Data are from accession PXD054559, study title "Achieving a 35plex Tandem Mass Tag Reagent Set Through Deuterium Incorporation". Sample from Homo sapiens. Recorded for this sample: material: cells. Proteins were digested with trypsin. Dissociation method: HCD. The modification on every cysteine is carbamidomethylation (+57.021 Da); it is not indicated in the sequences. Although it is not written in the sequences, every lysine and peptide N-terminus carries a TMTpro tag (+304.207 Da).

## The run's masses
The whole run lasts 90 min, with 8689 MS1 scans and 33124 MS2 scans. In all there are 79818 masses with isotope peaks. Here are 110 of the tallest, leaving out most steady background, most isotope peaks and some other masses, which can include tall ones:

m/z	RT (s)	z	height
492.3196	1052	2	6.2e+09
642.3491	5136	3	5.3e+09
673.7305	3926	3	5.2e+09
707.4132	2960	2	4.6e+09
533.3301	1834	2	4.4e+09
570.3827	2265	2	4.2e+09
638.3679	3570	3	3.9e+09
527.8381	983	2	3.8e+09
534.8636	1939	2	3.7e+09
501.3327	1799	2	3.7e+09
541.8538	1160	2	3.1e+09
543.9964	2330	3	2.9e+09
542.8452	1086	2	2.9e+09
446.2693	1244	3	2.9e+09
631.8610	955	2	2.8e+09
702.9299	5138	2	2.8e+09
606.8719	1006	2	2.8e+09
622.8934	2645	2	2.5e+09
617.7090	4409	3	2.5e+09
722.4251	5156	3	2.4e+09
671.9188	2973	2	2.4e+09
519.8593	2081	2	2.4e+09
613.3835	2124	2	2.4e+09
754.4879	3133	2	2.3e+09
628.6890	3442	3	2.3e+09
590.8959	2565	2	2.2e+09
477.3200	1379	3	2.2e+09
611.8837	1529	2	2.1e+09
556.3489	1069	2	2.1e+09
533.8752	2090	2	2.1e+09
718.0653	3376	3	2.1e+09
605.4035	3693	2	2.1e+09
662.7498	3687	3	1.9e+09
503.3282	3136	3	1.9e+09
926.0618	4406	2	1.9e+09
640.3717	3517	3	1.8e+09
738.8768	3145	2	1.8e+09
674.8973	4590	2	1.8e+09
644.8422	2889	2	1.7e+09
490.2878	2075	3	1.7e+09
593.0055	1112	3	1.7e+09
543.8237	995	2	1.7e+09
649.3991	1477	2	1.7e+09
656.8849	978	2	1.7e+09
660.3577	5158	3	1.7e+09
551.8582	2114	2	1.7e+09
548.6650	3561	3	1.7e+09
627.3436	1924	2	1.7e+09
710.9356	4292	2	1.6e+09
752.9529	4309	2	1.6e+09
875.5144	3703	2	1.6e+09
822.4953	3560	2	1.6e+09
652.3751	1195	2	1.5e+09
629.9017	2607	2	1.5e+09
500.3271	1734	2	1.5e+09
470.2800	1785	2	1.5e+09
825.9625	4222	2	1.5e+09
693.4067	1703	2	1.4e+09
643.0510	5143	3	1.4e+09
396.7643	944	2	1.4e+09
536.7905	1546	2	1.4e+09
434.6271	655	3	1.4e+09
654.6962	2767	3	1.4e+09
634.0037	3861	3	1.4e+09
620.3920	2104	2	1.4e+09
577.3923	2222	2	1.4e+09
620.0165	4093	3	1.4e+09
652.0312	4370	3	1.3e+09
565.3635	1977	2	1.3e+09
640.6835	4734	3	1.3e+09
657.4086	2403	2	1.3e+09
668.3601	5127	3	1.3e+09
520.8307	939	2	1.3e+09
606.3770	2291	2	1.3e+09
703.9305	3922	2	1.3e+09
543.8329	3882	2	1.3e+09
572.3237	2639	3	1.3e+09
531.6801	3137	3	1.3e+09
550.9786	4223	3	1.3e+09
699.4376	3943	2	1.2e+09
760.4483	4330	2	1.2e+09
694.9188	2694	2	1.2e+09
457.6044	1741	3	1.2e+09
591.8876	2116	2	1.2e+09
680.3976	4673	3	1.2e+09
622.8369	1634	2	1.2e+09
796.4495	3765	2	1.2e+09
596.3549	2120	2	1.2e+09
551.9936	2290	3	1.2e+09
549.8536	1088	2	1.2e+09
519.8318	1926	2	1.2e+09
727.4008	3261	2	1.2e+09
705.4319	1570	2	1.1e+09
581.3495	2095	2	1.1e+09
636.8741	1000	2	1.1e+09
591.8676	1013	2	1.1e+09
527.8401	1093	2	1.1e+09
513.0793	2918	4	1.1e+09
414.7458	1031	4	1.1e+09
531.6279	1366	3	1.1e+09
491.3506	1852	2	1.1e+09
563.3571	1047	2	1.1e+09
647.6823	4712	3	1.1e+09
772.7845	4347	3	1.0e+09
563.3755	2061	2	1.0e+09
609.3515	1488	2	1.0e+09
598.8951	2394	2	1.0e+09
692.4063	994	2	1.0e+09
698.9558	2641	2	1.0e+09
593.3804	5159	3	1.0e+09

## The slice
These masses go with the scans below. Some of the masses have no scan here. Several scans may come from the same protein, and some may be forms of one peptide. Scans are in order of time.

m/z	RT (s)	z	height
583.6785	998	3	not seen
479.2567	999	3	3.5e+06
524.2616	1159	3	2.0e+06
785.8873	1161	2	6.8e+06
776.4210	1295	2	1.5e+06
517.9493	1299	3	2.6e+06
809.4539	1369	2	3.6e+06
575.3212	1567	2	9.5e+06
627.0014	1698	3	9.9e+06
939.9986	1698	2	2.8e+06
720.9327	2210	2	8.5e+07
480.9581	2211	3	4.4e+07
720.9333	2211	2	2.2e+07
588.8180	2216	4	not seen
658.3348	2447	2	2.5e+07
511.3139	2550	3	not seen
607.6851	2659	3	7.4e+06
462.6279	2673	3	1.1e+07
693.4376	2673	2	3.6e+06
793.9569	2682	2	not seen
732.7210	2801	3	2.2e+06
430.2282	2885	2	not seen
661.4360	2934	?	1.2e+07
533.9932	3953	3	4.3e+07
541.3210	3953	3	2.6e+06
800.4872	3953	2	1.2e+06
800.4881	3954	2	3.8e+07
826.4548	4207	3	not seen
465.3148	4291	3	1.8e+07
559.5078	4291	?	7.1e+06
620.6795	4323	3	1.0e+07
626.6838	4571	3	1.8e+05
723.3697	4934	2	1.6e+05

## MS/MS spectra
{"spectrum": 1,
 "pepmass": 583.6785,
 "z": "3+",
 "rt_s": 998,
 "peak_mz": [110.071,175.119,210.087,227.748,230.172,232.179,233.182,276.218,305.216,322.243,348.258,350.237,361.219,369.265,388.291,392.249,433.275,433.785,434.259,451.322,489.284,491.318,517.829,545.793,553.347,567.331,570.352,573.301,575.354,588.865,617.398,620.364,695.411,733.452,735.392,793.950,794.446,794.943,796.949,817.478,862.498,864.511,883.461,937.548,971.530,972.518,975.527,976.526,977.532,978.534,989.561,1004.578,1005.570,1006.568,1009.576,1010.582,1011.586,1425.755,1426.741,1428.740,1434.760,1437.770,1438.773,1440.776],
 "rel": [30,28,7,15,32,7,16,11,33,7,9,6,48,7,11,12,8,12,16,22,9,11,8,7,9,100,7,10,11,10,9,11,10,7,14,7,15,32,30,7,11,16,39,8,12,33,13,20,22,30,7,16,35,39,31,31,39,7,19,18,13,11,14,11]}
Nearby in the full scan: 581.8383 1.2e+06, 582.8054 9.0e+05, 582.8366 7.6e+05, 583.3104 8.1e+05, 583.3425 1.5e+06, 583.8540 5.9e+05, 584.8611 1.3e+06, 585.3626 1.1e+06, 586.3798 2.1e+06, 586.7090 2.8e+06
Sequences that fit: {"KEPAAAPDSVR": 0.90}
Peak identities: 175.119 y1; 305.216 whole tag; 361.219 y3; 369.265 b1++; 433.785 b2++; 517.829 b4++; 553.347 b5++; 573.301 y5; 588.865 b6++; 883.461 y9

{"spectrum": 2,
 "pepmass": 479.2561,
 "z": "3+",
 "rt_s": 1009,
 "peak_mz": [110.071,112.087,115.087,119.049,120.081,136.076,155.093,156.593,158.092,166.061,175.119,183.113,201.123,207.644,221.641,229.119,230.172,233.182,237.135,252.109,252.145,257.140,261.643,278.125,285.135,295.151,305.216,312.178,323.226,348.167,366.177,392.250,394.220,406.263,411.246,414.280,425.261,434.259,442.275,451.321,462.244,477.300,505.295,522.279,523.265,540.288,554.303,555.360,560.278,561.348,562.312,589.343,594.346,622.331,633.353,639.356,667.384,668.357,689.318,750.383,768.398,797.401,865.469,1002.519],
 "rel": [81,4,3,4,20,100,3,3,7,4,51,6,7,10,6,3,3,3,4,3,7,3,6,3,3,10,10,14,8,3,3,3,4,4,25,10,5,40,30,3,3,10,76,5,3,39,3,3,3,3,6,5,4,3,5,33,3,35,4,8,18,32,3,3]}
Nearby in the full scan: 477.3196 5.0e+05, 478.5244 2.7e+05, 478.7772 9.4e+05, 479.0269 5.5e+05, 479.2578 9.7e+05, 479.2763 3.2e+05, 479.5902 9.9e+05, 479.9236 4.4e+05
Sequences that fit: {"EAYEVEVHR": 0.99}
Peak identities: 110.071 immonium H; 112.087 immonium R-NH3; 136.076 immonium Y; 156.593 y2++; 158.092 y1-NH3; 175.119 y1; 201.123 EV-CO internal; 229.119 EV internal; 237.135 VH internal; 261.643 y4-H2O++; 295.151 y2-NH3; 305.216 whole tag; 312.178 y2; 348.167 EVH-H2O internal; 366.177 EVH internal; 394.220 y3-NH3; 406.263 a1; 411.246 y3; 434.259 b1; 477.300 a2; 505.295 b2; 522.279 y4-H2O; 523.265 y4-NH3; 540.288 y4; 622.331 y5-NH3; 639.356 y5; 668.357 b3; 750.383 y6-H2O; 768.398 y6; 797.401 b4

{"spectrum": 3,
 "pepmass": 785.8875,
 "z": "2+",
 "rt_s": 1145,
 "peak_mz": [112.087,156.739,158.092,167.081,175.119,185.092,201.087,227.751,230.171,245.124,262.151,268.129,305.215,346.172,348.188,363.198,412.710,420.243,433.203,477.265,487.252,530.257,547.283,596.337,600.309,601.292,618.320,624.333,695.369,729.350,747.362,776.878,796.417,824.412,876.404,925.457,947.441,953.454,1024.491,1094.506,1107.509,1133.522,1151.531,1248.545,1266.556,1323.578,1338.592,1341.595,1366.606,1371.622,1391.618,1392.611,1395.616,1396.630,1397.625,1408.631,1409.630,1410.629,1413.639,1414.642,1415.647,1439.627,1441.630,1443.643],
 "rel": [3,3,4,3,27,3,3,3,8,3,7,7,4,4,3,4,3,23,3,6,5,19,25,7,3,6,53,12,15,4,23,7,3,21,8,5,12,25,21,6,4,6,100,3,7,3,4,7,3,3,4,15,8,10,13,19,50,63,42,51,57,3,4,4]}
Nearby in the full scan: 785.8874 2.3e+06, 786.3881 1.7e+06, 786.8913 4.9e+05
Sequences that fit: {"DGFAEEAPSTSR": 0.99}
Peak identities: 112.087 immonium R-NH3; 158.092 y1-NH3; 167.081 PS-H2O internal; 175.119 y1; 185.092 PS internal; 201.087 AE internal; 245.124 y2-NH3; 262.151 y2; 305.215 whole tag; 346.172 y3-NH3; 363.198 y3; 420.243 b1; 433.203 y4-NH3; 477.265 b2; 530.257 y5-NH3; 547.283 y5; 596.337 a3; 600.309 y6-H2O; 601.292 y6-NH3; 618.320 y6; 624.333 b3; 695.369 b4; 729.350 y7-H2O; 747.362 y7; 776.878 precursor-H2O++; 796.417 a5; 824.412 b5; 876.404 y8; 925.457 a6; 947.441 y9; 953.454 b6; 1024.491 b7; 1094.506 y10; 1133.522 y11-H2O; 1151.531 y11

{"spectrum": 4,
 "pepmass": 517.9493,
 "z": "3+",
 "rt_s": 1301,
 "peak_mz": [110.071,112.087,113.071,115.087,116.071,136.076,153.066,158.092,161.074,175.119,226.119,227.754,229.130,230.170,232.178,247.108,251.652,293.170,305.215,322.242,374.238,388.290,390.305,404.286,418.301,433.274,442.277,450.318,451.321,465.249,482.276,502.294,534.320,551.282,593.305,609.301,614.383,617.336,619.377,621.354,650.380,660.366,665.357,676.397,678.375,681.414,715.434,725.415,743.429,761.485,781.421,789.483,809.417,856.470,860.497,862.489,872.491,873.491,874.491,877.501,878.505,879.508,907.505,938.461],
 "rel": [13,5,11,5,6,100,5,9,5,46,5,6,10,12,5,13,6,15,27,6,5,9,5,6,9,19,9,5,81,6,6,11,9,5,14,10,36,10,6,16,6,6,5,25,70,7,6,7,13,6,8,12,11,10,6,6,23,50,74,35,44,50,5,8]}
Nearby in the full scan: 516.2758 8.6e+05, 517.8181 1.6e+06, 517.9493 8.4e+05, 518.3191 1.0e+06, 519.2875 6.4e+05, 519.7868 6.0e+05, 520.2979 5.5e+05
Sequences that fit: {"QTSGMEYK": 0.99}
Peak identities: 136.076 immonium Y; 305.215 whole tag; 433.274 b1; 451.321 y1; 534.320 b2; 551.282 y7-H2O++; 614.383 y2; 621.354 b3; 650.380 a4; 660.366 b4-H2O; 678.375 b4; 725.415 y3-H2O; 743.429 y3; 781.421 a5; 809.417 b5; 938.461 b6

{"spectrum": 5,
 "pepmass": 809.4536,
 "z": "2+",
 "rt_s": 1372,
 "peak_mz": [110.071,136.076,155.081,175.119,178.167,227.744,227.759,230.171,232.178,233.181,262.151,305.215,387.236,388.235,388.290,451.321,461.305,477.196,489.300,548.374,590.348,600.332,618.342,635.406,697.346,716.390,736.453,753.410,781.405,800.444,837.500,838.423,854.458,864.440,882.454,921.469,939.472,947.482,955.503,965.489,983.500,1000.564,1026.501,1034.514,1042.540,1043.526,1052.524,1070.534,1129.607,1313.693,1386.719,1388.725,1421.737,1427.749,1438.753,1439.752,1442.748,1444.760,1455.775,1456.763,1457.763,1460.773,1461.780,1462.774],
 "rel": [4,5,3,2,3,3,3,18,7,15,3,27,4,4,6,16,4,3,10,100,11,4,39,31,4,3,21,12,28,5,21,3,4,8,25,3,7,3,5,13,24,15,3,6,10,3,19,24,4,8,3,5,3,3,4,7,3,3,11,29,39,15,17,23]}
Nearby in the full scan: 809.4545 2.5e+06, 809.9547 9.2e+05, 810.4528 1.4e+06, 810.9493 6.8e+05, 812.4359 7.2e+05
Sequences that fit: {"PSEYTTSPK": 0.99}
Peak identities: 136.076 immonium Y; 305.215 whole tag; 451.321 y1; 461.305 a2; 489.300 b2; 548.374 y2; 590.348 a3; 600.332 b3-H2O; 618.342 b3; 635.406 y3; 736.453 y4; 753.410 a4; 781.405 b4; 800.444 precursor-H2O++; 837.500 y5; 854.458 a5; 864.440 b5-H2O; 882.454 b5; 955.503 a6; 965.489 b6-H2O; 983.500 b6; 1000.564 y6; 1042.540 a7; 1052.524 b7-H2O; 1070.534 b7; 1129.607 y7

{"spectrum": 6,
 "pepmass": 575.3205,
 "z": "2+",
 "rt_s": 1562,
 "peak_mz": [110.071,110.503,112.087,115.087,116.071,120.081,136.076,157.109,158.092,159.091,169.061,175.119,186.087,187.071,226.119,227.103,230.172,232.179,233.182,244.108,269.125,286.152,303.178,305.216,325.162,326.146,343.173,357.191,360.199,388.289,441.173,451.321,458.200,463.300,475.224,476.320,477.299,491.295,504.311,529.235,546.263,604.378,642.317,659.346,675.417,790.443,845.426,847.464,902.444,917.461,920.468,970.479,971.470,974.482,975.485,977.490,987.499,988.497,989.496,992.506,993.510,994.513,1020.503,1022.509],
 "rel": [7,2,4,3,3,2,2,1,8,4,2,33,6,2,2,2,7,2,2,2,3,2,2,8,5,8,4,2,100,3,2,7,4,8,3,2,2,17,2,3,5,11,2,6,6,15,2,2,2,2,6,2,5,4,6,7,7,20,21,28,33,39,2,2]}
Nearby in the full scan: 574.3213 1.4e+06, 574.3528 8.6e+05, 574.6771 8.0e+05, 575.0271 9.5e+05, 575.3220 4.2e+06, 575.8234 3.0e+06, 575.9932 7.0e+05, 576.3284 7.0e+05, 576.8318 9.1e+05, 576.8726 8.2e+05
Sequences that fit: {"WIADGQR": 0.99}
Peak identities: 112.087 immonium R-NH3; 157.109 y1-H2O; 158.092 y1-NH3; 159.091 immonium W; 175.119 y1; 186.087 GQ internal; 187.071 AD internal; 286.152 y2-NH3; 303.178 y2; 305.216 whole tag; 343.173 y3-NH3; 360.199 y3; 458.200 y4-NH3; 463.300 a1; 475.224 y4; 491.295 b1; 529.235 y5-NH3; 546.263 y5; 604.378 b2; 642.317 y6-NH3; 659.346 y6; 675.417 b3; 790.443 b4; 847.464 b5

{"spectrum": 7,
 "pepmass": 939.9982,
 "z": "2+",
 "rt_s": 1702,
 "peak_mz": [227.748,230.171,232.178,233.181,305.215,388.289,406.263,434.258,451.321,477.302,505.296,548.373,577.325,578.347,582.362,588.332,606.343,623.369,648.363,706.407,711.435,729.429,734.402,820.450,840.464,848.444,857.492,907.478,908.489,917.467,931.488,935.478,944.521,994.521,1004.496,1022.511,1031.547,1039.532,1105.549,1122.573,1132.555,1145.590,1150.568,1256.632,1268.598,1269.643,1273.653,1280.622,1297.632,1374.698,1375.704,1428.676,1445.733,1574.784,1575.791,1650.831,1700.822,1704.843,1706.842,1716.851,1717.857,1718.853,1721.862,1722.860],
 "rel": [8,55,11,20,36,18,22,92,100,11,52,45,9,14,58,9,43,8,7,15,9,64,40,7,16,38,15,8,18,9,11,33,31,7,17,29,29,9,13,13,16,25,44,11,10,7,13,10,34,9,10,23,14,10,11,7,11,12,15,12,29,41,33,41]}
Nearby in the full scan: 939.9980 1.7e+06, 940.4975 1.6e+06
Sequences that fit: {"EATQNSSQFMK": 0.99}
Peak identities: 305.215 whole tag; 406.263 a1; 434.258 b1; 451.321 y1; 477.302 a2; 505.296 b2; 578.347 a3; 582.362 y2; 588.332 b3-H2O; 606.343 b3; 706.407 a4; 729.429 y3; 734.402 b4; 820.450 a5; 840.464 y4-NH3; 848.444 b5; 857.492 y4; 907.478 a6; 917.467 b6-H2O; 931.488 precursor-NH3++; 935.478 b6; 944.521 y5; 1004.496 b7-H2O; 1022.511 b7; 1031.547 y6; 1122.573 a8; 1132.555 b8-H2O; 1145.590 y7; 1150.568 b8; 1256.632 y8-NH3; 1269.643 a9; 1273.653 y8; 1297.632 b9; 1374.698 y9; 1375.704 y9 13C; 1428.676 b10; 1445.733 y10

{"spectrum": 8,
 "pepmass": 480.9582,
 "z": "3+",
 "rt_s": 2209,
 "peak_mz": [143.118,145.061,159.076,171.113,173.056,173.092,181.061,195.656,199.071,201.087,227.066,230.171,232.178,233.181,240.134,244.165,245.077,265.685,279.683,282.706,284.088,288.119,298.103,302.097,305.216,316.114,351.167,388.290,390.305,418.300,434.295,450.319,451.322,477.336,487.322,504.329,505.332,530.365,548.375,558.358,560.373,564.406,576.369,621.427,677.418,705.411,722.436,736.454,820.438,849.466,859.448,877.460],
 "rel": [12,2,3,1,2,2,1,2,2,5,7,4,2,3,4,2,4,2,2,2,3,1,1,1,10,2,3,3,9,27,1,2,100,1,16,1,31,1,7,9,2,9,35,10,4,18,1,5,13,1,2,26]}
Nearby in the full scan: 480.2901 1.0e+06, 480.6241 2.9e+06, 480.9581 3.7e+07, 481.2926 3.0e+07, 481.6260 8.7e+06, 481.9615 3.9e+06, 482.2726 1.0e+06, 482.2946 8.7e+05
Sequences that fit: {"ISAEDGLK": 0.99}
Peak identities: 143.118 GL-CO internal; 145.061 DG-CO internal; 159.076 SA internal; 171.113 GL internal; 173.056 DG internal; 173.092 AE-CO internal; 201.087 AE internal; 227.066 ED-H2O internal; 245.077 ED internal; 282.706 y2++; 284.088 EDG-H2O internal; 288.119 SAE internal; 298.103 AED-H2O internal; 302.097 EDG internal; 305.216 whole tag; 316.114 AED internal; 390.305 a1; 418.300 b1; 434.295 y1-NH3; 451.322 y1; 477.336 a2; 487.322 b2-H2O; 505.332 b2; 548.375 a3; 558.358 b3-H2O; 564.406 y2; 576.369 b3; 621.427 y3; 677.418 a4; 705.411 b4; 736.454 y4; 820.438 b5; 849.466 a6; 859.448 b6-H2O; 877.460 b6

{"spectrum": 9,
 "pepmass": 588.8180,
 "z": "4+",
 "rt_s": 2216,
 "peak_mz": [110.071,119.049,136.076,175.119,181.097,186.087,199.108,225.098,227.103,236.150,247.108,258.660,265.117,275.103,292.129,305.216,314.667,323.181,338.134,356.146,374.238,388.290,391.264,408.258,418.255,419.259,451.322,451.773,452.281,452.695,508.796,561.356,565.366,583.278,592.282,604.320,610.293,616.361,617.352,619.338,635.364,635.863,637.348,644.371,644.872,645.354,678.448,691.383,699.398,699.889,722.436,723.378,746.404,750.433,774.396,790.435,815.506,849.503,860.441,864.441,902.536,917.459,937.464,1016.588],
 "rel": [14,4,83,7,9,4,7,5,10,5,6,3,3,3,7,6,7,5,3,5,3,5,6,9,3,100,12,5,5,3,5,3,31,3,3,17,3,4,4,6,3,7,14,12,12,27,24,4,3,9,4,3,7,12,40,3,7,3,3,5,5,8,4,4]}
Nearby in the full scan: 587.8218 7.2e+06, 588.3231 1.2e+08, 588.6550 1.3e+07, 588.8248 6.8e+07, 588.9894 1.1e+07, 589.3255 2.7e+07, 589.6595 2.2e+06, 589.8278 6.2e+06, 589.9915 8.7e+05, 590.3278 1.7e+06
Sequences that fit: {"NPEEYQGTLNSHLNK": 0.99}
Peak identities: 110.071 immonium H; 136.076 immonium Y; 186.087 QG internal; 199.108 PE-CO internal; 225.098 SH internal; 227.103 PE internal; 292.129 YQ internal; 305.216 whole tag; 338.134 PEE-H2O internal; 356.146 PEE internal; 391.264 a1; 408.258 y4++; 419.259 b1; 451.322 y1; 451.773 y5++; 508.796 y6++; 565.366 y2; 635.364 y9-H2O++; 635.863 y9-NH3++; 644.371 y9++; 644.872 y9++ 13C; 645.354 b3; 678.448 y3; 699.398 y10-H2O++; 699.889 y10-NH3++; 746.404 a4; 774.396 b4; 815.506 y4; 902.536 y5; 937.464 b5; 1016.588 y6

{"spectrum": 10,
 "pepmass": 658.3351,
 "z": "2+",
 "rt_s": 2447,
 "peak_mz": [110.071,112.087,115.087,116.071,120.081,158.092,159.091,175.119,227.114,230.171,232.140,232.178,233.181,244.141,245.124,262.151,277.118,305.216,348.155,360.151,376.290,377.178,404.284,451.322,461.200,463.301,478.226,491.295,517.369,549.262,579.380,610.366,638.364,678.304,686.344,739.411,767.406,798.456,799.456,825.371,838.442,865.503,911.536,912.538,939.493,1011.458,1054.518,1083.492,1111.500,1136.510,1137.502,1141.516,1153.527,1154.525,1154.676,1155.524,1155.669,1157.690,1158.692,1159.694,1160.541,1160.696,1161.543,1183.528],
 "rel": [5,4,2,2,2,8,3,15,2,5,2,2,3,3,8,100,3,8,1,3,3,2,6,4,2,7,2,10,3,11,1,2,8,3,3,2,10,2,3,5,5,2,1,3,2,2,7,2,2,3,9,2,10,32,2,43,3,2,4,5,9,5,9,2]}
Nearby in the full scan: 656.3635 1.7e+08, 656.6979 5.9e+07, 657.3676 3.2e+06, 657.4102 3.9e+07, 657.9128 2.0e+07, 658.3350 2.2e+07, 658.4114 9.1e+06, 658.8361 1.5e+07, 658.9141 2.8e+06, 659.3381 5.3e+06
Sequences that fit: {"WFEATDSR": 0.99}
Peak identities: 112.087 immonium R-NH3; 120.081 immonium F; 158.092 y1-NH3; 159.091 immonium W; 175.119 y1; 244.141 y2-H2O; 245.124 y2-NH3; 262.151 y2; 277.118 FE internal; 305.216 whole tag; 348.155 FEA internal; 360.151 y3-NH3; 377.178 y3; 461.200 y4-NH3; 463.301 a1; 478.226 y4; 491.295 b1; 549.262 y5; 610.366 a2; 638.364 b2; 678.304 y6; 739.411 a3; 767.406 b3; 825.371 y7; 838.442 b4; 939.493 b5; 1054.518 b6

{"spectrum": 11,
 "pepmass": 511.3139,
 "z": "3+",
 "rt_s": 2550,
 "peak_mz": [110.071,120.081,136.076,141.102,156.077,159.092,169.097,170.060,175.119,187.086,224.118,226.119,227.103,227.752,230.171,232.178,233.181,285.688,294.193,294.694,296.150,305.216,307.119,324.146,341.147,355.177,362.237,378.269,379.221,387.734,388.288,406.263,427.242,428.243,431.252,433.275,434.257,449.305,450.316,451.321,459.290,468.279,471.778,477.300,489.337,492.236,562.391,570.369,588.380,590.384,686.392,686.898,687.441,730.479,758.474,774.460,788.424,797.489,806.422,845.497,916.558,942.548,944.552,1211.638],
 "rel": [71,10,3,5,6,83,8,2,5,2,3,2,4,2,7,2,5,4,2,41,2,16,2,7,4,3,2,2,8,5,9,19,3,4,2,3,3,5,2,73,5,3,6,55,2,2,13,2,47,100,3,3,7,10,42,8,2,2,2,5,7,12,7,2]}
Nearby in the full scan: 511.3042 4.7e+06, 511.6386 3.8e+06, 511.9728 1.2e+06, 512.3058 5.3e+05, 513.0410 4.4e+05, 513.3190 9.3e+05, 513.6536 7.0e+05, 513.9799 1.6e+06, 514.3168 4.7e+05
Sequences that fit: {"TALPAWHK": 0.99}
Peak identities: 110.071 immonium H; 141.102 PA-CO internal; 159.092 immonium W; 169.097 PA internal; 294.694 y2++; 296.150 WH-CO internal; 305.216 whole tag; 324.146 WH internal; 355.177 PAW internal; 378.269 a1; 379.221 y3-NH3++; 387.734 y3++; 406.263 b1; 449.305 a2; 451.321 y1; 459.290 b2-H2O; 471.778 y5++; 477.300 b2; 492.236 PAWH internal; 562.391 a3; 570.369 y2-H2O; 588.380 y2; 590.384 b3; 687.441 b4; 730.479 a5; 758.474 b5; 774.460 y3; 845.497 y4; 916.558 a6; 942.548 y5; 944.552 b6

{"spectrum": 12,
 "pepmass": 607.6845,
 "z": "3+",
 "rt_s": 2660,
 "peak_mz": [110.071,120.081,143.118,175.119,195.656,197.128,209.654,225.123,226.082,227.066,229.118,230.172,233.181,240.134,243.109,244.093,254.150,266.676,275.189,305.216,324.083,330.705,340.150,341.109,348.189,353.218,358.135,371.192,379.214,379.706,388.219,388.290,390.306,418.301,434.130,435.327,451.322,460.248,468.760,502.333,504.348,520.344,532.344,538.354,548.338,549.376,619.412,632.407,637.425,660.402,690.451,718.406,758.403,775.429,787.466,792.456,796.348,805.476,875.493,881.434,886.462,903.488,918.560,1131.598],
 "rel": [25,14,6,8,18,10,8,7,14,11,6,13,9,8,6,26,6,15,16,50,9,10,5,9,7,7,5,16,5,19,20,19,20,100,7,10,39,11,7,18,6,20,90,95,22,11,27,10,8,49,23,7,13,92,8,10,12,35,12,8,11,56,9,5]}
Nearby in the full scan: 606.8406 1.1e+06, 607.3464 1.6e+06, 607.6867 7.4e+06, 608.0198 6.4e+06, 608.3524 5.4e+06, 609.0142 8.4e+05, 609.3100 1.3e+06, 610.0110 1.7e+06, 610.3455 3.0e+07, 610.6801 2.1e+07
Sequences that fit: unidentified

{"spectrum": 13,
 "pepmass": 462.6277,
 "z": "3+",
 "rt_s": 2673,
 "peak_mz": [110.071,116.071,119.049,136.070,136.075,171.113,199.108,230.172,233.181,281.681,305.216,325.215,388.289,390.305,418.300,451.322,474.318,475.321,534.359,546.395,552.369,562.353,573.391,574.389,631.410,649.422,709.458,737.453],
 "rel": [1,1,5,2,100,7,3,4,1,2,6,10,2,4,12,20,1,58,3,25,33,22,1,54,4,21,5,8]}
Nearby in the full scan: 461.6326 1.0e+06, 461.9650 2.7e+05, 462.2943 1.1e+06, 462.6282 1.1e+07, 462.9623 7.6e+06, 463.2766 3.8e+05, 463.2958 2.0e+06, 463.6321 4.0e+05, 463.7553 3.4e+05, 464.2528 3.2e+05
Sequences that fit: {"LGVYPTK": 0.99}
Peak identities: 136.075 immonium Y; 171.113 PT-CO internal; 199.108 PT internal; 305.216 whole tag; 325.215 y3++; 390.305 a1; 418.300 b1; 451.322 y1; 475.321 b2; 534.359 y2-H2O; 546.395 a3; 552.369 y2; 574.389 b3; 631.410 y3-H2O; 649.422 y3; 709.458 a4; 737.453 b4

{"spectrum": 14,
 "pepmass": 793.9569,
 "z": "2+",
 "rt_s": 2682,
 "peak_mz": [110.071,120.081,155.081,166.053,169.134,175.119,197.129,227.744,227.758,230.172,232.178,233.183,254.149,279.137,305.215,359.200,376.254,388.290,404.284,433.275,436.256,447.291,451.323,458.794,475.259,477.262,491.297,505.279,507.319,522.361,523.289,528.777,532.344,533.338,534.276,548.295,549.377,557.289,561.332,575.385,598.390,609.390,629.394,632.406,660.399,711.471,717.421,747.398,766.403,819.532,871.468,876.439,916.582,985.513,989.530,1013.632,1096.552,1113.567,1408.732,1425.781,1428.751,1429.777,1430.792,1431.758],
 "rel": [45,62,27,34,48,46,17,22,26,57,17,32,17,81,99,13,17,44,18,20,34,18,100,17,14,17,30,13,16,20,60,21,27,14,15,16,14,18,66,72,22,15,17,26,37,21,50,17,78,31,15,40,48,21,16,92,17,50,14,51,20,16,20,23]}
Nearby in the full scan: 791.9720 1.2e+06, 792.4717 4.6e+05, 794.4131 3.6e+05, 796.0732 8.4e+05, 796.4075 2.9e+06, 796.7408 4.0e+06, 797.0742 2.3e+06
Sequences that fit: {"QDAQELFK": 0.90}
Peak identities: 120.081 immonium F; 305.215 whole tag; 433.275 b1; 451.323 y1; 548.295 b2; 598.390 y2; 711.471 y3; 747.398 b4; 876.439 b5; 989.530 b6

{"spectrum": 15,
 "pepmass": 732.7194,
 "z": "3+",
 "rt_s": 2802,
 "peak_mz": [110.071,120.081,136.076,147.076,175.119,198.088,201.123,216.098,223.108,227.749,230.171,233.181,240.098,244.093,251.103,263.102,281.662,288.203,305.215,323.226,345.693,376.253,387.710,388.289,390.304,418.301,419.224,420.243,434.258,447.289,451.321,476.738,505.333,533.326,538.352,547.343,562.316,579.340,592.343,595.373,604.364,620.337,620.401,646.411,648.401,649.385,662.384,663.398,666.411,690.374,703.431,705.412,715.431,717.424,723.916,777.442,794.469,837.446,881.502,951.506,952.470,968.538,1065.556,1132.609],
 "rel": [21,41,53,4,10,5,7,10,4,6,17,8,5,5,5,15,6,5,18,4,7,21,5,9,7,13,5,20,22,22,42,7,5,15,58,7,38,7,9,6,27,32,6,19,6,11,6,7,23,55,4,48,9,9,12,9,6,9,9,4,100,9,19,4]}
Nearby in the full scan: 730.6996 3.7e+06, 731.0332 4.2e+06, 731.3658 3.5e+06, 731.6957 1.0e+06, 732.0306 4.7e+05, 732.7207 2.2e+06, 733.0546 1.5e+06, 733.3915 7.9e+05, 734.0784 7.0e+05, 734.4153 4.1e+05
Sequences that fit: {"AADQFDIYSSQQSK": 0.99}
Peak identities: 120.081 immonium F; 136.076 immonium Y; 198.088 SQ-H2O internal; 216.098 SQ internal; 223.108 YS-CO internal; 244.093 DQ internal; 251.103 YS internal; 263.102 FD internal; 305.215 whole tag; 376.253 b1; 447.289 b2; 451.321 y1; 538.352 y2; 562.316 b3; 648.401 y3-H2O; 649.385 y3-NH3; 662.384 a4; 666.411 y3; 690.374 b4; 777.442 y4-NH3; 794.469 y4; 837.446 b5; 881.502 y5; 951.506 y6-NH3; 952.470 b6; 968.538 y6; 1065.556 b7

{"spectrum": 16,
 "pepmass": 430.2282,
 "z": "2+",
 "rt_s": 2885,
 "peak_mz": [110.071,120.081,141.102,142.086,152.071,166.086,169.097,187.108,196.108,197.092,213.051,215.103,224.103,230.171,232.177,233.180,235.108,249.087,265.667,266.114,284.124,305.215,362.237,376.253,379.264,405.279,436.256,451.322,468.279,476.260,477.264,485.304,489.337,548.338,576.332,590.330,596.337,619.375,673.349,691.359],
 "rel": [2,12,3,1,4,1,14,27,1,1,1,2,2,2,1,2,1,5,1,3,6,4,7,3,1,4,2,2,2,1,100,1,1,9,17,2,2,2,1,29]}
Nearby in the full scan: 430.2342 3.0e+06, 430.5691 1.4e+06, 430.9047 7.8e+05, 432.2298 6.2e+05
Sequences that fit: unidentified

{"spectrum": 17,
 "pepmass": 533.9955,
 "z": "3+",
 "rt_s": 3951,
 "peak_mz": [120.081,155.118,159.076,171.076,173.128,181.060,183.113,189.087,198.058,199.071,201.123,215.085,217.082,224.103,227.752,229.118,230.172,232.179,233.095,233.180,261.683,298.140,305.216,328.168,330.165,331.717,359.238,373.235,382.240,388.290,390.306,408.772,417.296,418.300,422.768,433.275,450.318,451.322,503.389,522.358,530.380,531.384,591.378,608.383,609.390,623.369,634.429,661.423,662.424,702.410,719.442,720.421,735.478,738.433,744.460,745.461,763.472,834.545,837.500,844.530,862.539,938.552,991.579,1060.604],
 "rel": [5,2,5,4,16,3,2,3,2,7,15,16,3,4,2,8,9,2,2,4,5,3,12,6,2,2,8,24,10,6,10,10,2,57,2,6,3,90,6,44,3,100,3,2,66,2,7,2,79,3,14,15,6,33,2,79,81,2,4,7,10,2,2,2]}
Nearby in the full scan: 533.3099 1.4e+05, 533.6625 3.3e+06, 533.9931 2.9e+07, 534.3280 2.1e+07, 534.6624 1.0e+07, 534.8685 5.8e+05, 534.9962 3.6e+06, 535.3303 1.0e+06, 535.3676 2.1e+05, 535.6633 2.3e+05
Sequences that fit: {"LLMTVESAK": 0.99}
Peak identities: 159.076 SA internal; 173.128 TV-CO internal; 183.113 TV-H2O internal; 189.087 ES-CO internal; 199.071 ES-H2O internal; 201.123 TV internal; 215.085 MT-H2O internal; 217.082 ES internal; 229.118 VE internal; 233.095 MT internal; 261.683 y2++; 305.216 whole tag; 330.165 TVE internal; 390.306 a1; 418.300 b1; 451.322 y1; 503.389 a2; 522.358 y2; 531.384 b2; 591.378 y3-H2O; 609.390 y3; 634.429 a3; 662.424 b3; 720.421 y4-H2O; 735.478 a4; 738.433 y4; 745.461 b4-H2O; 763.472 b4; 834.545 a5; 837.500 y5; 844.530 b5-H2O; 862.539 b5; 938.552 y6; 991.579 b6; 1060.604 b7-H2O

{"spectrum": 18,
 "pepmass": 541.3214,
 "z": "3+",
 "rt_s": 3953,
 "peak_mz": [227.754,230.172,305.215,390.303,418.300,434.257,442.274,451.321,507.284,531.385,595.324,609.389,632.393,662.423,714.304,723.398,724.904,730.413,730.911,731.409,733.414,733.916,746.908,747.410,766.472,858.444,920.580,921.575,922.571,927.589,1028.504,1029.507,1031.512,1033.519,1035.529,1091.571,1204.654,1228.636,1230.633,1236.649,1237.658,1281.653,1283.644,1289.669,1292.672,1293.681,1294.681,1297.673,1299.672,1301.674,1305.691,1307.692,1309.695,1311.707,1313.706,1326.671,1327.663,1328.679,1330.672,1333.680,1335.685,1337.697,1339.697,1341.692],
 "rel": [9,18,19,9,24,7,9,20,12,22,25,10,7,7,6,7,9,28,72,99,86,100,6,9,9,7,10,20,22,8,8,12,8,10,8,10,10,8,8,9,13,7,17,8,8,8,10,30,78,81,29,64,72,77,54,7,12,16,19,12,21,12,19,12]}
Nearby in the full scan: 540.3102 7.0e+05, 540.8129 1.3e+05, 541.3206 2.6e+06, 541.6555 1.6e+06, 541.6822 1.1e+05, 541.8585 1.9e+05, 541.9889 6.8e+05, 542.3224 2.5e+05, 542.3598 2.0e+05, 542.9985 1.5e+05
Sequences that fit: {"LLMTVESAK + a sodium ion in place of a proton (+21.982 Da) (site open)": 0.35, "none of these": 0.65}
Peak identities: 305.215 whole tag; 390.303 a1; 418.300 b1; 451.321 y1; 531.385 b2; 609.389 y3; 662.423 b3; 1091.571 y7; 1204.654 y8

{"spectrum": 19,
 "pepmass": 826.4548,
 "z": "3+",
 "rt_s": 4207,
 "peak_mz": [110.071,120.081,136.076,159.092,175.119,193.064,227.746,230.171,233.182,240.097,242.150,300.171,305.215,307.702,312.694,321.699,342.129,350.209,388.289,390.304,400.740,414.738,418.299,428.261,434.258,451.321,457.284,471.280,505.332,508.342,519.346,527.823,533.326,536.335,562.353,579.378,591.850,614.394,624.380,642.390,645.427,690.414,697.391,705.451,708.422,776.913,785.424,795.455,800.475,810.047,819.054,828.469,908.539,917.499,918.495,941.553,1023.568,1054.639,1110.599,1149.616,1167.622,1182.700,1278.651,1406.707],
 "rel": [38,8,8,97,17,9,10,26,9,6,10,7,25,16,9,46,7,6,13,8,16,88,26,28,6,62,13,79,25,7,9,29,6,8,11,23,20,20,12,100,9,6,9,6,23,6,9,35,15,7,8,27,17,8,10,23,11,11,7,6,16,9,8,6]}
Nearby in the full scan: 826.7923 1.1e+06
Sequences that fit: {"ISHWLLQQGSDLSEQK": 0.90}
Peak identities: 110.071 immonium H; 159.092 immonium W; 242.150 LQ internal; 300.171 WL internal; 305.215 whole tag; 312.694 b3-H2O++; 321.699 b3++; 390.304 a1; 414.738 b4++; 418.299 b1; 451.321 y1; 471.280 b5++; 505.332 b2; 527.823 b6++; 562.353 y2-NH3; 579.378 y2; 591.850 b7++; 614.394 a3; 624.380 b3-H2O; 642.390 b3; 690.414 y3-H2O; 708.422 y3; 776.913 b11-NH3++; 785.424 b11++; 795.455 y4; 800.475 a4; 828.469 b4; 908.539 y5; 918.495 y13++; 941.553 b5; 1023.568 y6; 1054.639 b6; 1110.599 y7; 1149.616 y8-H2O; 1167.622 y8; 1182.700 b7; 1278.651 y9-NH3; 1406.707 y10-NH3

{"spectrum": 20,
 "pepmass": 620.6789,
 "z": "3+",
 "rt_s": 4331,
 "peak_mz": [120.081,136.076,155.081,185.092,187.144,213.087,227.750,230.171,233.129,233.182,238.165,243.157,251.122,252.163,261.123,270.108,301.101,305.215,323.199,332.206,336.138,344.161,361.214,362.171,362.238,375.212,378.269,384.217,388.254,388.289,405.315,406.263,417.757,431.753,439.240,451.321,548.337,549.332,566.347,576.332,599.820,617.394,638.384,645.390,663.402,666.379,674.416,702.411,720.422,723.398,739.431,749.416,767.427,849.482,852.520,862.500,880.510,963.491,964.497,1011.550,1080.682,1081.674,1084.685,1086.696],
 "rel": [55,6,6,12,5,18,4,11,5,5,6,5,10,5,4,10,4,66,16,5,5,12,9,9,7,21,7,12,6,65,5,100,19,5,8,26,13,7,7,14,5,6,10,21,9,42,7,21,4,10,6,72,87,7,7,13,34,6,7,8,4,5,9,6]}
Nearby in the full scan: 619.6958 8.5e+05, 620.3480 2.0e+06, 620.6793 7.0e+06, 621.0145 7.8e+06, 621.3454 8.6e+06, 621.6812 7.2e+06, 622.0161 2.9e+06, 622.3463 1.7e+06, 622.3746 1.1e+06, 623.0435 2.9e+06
Sequences that fit: not identified

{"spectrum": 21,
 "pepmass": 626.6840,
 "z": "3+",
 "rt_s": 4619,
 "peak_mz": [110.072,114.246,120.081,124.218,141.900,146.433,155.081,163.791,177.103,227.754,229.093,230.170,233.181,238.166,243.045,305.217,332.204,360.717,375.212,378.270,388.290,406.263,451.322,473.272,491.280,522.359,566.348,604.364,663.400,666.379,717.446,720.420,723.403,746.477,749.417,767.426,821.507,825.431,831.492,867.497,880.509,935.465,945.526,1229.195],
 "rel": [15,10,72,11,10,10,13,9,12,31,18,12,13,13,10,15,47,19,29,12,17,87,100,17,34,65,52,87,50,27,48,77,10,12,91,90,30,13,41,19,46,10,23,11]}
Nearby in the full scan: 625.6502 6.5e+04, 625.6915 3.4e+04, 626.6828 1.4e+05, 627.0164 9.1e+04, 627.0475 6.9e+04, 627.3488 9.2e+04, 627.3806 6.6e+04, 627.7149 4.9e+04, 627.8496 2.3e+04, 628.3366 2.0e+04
Sequences that fit: {"TPYTIMFGPDK": 0.99}
Peak identities: 120.081 immonium F; 155.081 GP internal; 305.217 whole tag; 332.204 y3++; 360.717 y4++; 378.270 a1; 406.263 b1; 451.322 y1; 566.348 y2; 663.400 y3; 666.379 b3; 720.420 y4; 749.417 b4-H2O; 767.426 b4; 867.497 y5; 880.509 b5

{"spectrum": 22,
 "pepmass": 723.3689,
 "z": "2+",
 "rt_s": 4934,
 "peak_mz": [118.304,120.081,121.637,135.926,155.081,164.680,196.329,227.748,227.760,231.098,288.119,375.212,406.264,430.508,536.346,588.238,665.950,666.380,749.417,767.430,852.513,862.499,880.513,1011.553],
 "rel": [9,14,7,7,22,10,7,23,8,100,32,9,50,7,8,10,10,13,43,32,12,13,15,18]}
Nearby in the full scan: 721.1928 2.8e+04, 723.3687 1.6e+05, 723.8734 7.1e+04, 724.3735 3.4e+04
Against scan 21, the neutral mass is about 432.31 Da lighter. Recurring here: that scan's b1, b3, b4 and b5. Moved by the same mass: that scan's y3 to 231.098 (y2 here), y4 to 288.119 (y3 here).
Sequences that fit: {"TPYTIMFGPD": 0.99}
Peak identities: 120.081 immonium F; 155.081 GP internal; 231.098 y2; 288.119 y3; 406.264 b1; 666.380 b3; 749.417 b4-H2O; 767.430 b4; 852.513 a5; 862.499 b5-H2O; 880.513 b5; 1011.553 b6

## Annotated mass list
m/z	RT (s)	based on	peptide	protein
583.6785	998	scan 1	KEPAAAPDSVR	TAF6L
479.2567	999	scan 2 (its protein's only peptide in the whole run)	EAYEVEVHR	POMGNT1 (rests on one peptide)
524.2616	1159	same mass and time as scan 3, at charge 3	DGFAEEAPSTSR	NSMCE3
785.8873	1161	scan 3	DGFAEEAPSTSR	NSMCE3
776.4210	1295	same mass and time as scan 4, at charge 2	QTSGMEYK	CANX
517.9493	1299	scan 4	QTSGMEYK	CANX
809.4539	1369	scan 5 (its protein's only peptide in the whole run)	PSEYTTSPK	SLC44A1 (rests on one peptide)
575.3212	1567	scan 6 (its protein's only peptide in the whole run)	WIADGQR	TRMT11 (rests on one peptide)
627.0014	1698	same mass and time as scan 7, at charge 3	EATQNSSQFMK	TAF6L
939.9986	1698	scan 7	EATQNSSQFMK	TAF6L
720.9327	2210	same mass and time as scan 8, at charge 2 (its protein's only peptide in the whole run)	ISAEDGLK	CDK11A (or a close relative) (rests on one peptide)
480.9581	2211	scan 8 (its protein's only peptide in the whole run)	ISAEDGLK	CDK11A (or a close relative) (rests on one peptide)
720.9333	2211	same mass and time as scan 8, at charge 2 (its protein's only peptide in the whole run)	ISAEDGLK	CDK11A (or a close relative) (rests on one peptide)
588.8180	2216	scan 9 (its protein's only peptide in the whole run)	NPEEYQGTLNSHLNK	IBTK (rests on one peptide)
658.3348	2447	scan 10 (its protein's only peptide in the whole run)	WFEATDSR	TRIOBP (rests on one peptide)
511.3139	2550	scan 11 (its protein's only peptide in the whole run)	TALPAWHK	TWNK (rests on one peptide)
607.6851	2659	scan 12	unknown	-
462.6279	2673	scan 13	LGVYPTK	NSMCE3
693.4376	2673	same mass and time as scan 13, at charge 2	LGVYPTK	NSMCE3
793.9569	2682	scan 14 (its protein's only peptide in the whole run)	QDAQELFK	CRNKL1 (rests on one peptide)
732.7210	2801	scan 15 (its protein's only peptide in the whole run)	AADQFDIYSSQQSK	C5orf24 (rests on one peptide)
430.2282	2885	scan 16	unknown	-
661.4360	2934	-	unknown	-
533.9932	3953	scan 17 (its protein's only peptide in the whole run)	LLMTVESAK	SETD3 (rests on one peptide)
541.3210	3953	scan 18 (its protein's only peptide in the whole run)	LLMTVESAK + a sodium ion in place of a proton (+21.982 Da) (site open) (only a guess)	SETD3, if the peptide is right (rests on one peptide)
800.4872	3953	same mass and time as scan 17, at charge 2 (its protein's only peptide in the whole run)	LLMTVESAK	SETD3 (rests on one peptide)
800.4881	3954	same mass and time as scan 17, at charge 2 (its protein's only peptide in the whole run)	LLMTVESAK	SETD3 (rests on one peptide)
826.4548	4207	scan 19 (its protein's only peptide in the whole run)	ISHWLLQQGSDLSEQK	HMBOX1 (rests on one peptide)
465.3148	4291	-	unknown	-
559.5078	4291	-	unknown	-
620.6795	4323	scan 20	unknown	-
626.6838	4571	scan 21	TPYTIMFGPDK	CANX
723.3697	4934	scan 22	TPYTIMFGPD	CANX

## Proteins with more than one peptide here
- Scans 1 and 7: 2 peptides of TAF6-like RNA polymerase II p300/CBP-associated factor-associated factor 65 kDa subunit 6L (TAF6L, Q9Y6J9). These scans cover residues 46-56 and 473-483 of its 622 residues.
- Scans 3 and 13: 2 peptides of Non-structural maintenance of chromosomes element 3 homolog (NSMCE3, Q96MG7). These scans cover residues 41-52 and 205-211 of its 304 residues.
- Scans 4, 21 and 22: 3 peptides of Calnexin (CANX, P27824). These scans cover residues 183-193 and 508-515 of its 592 residues.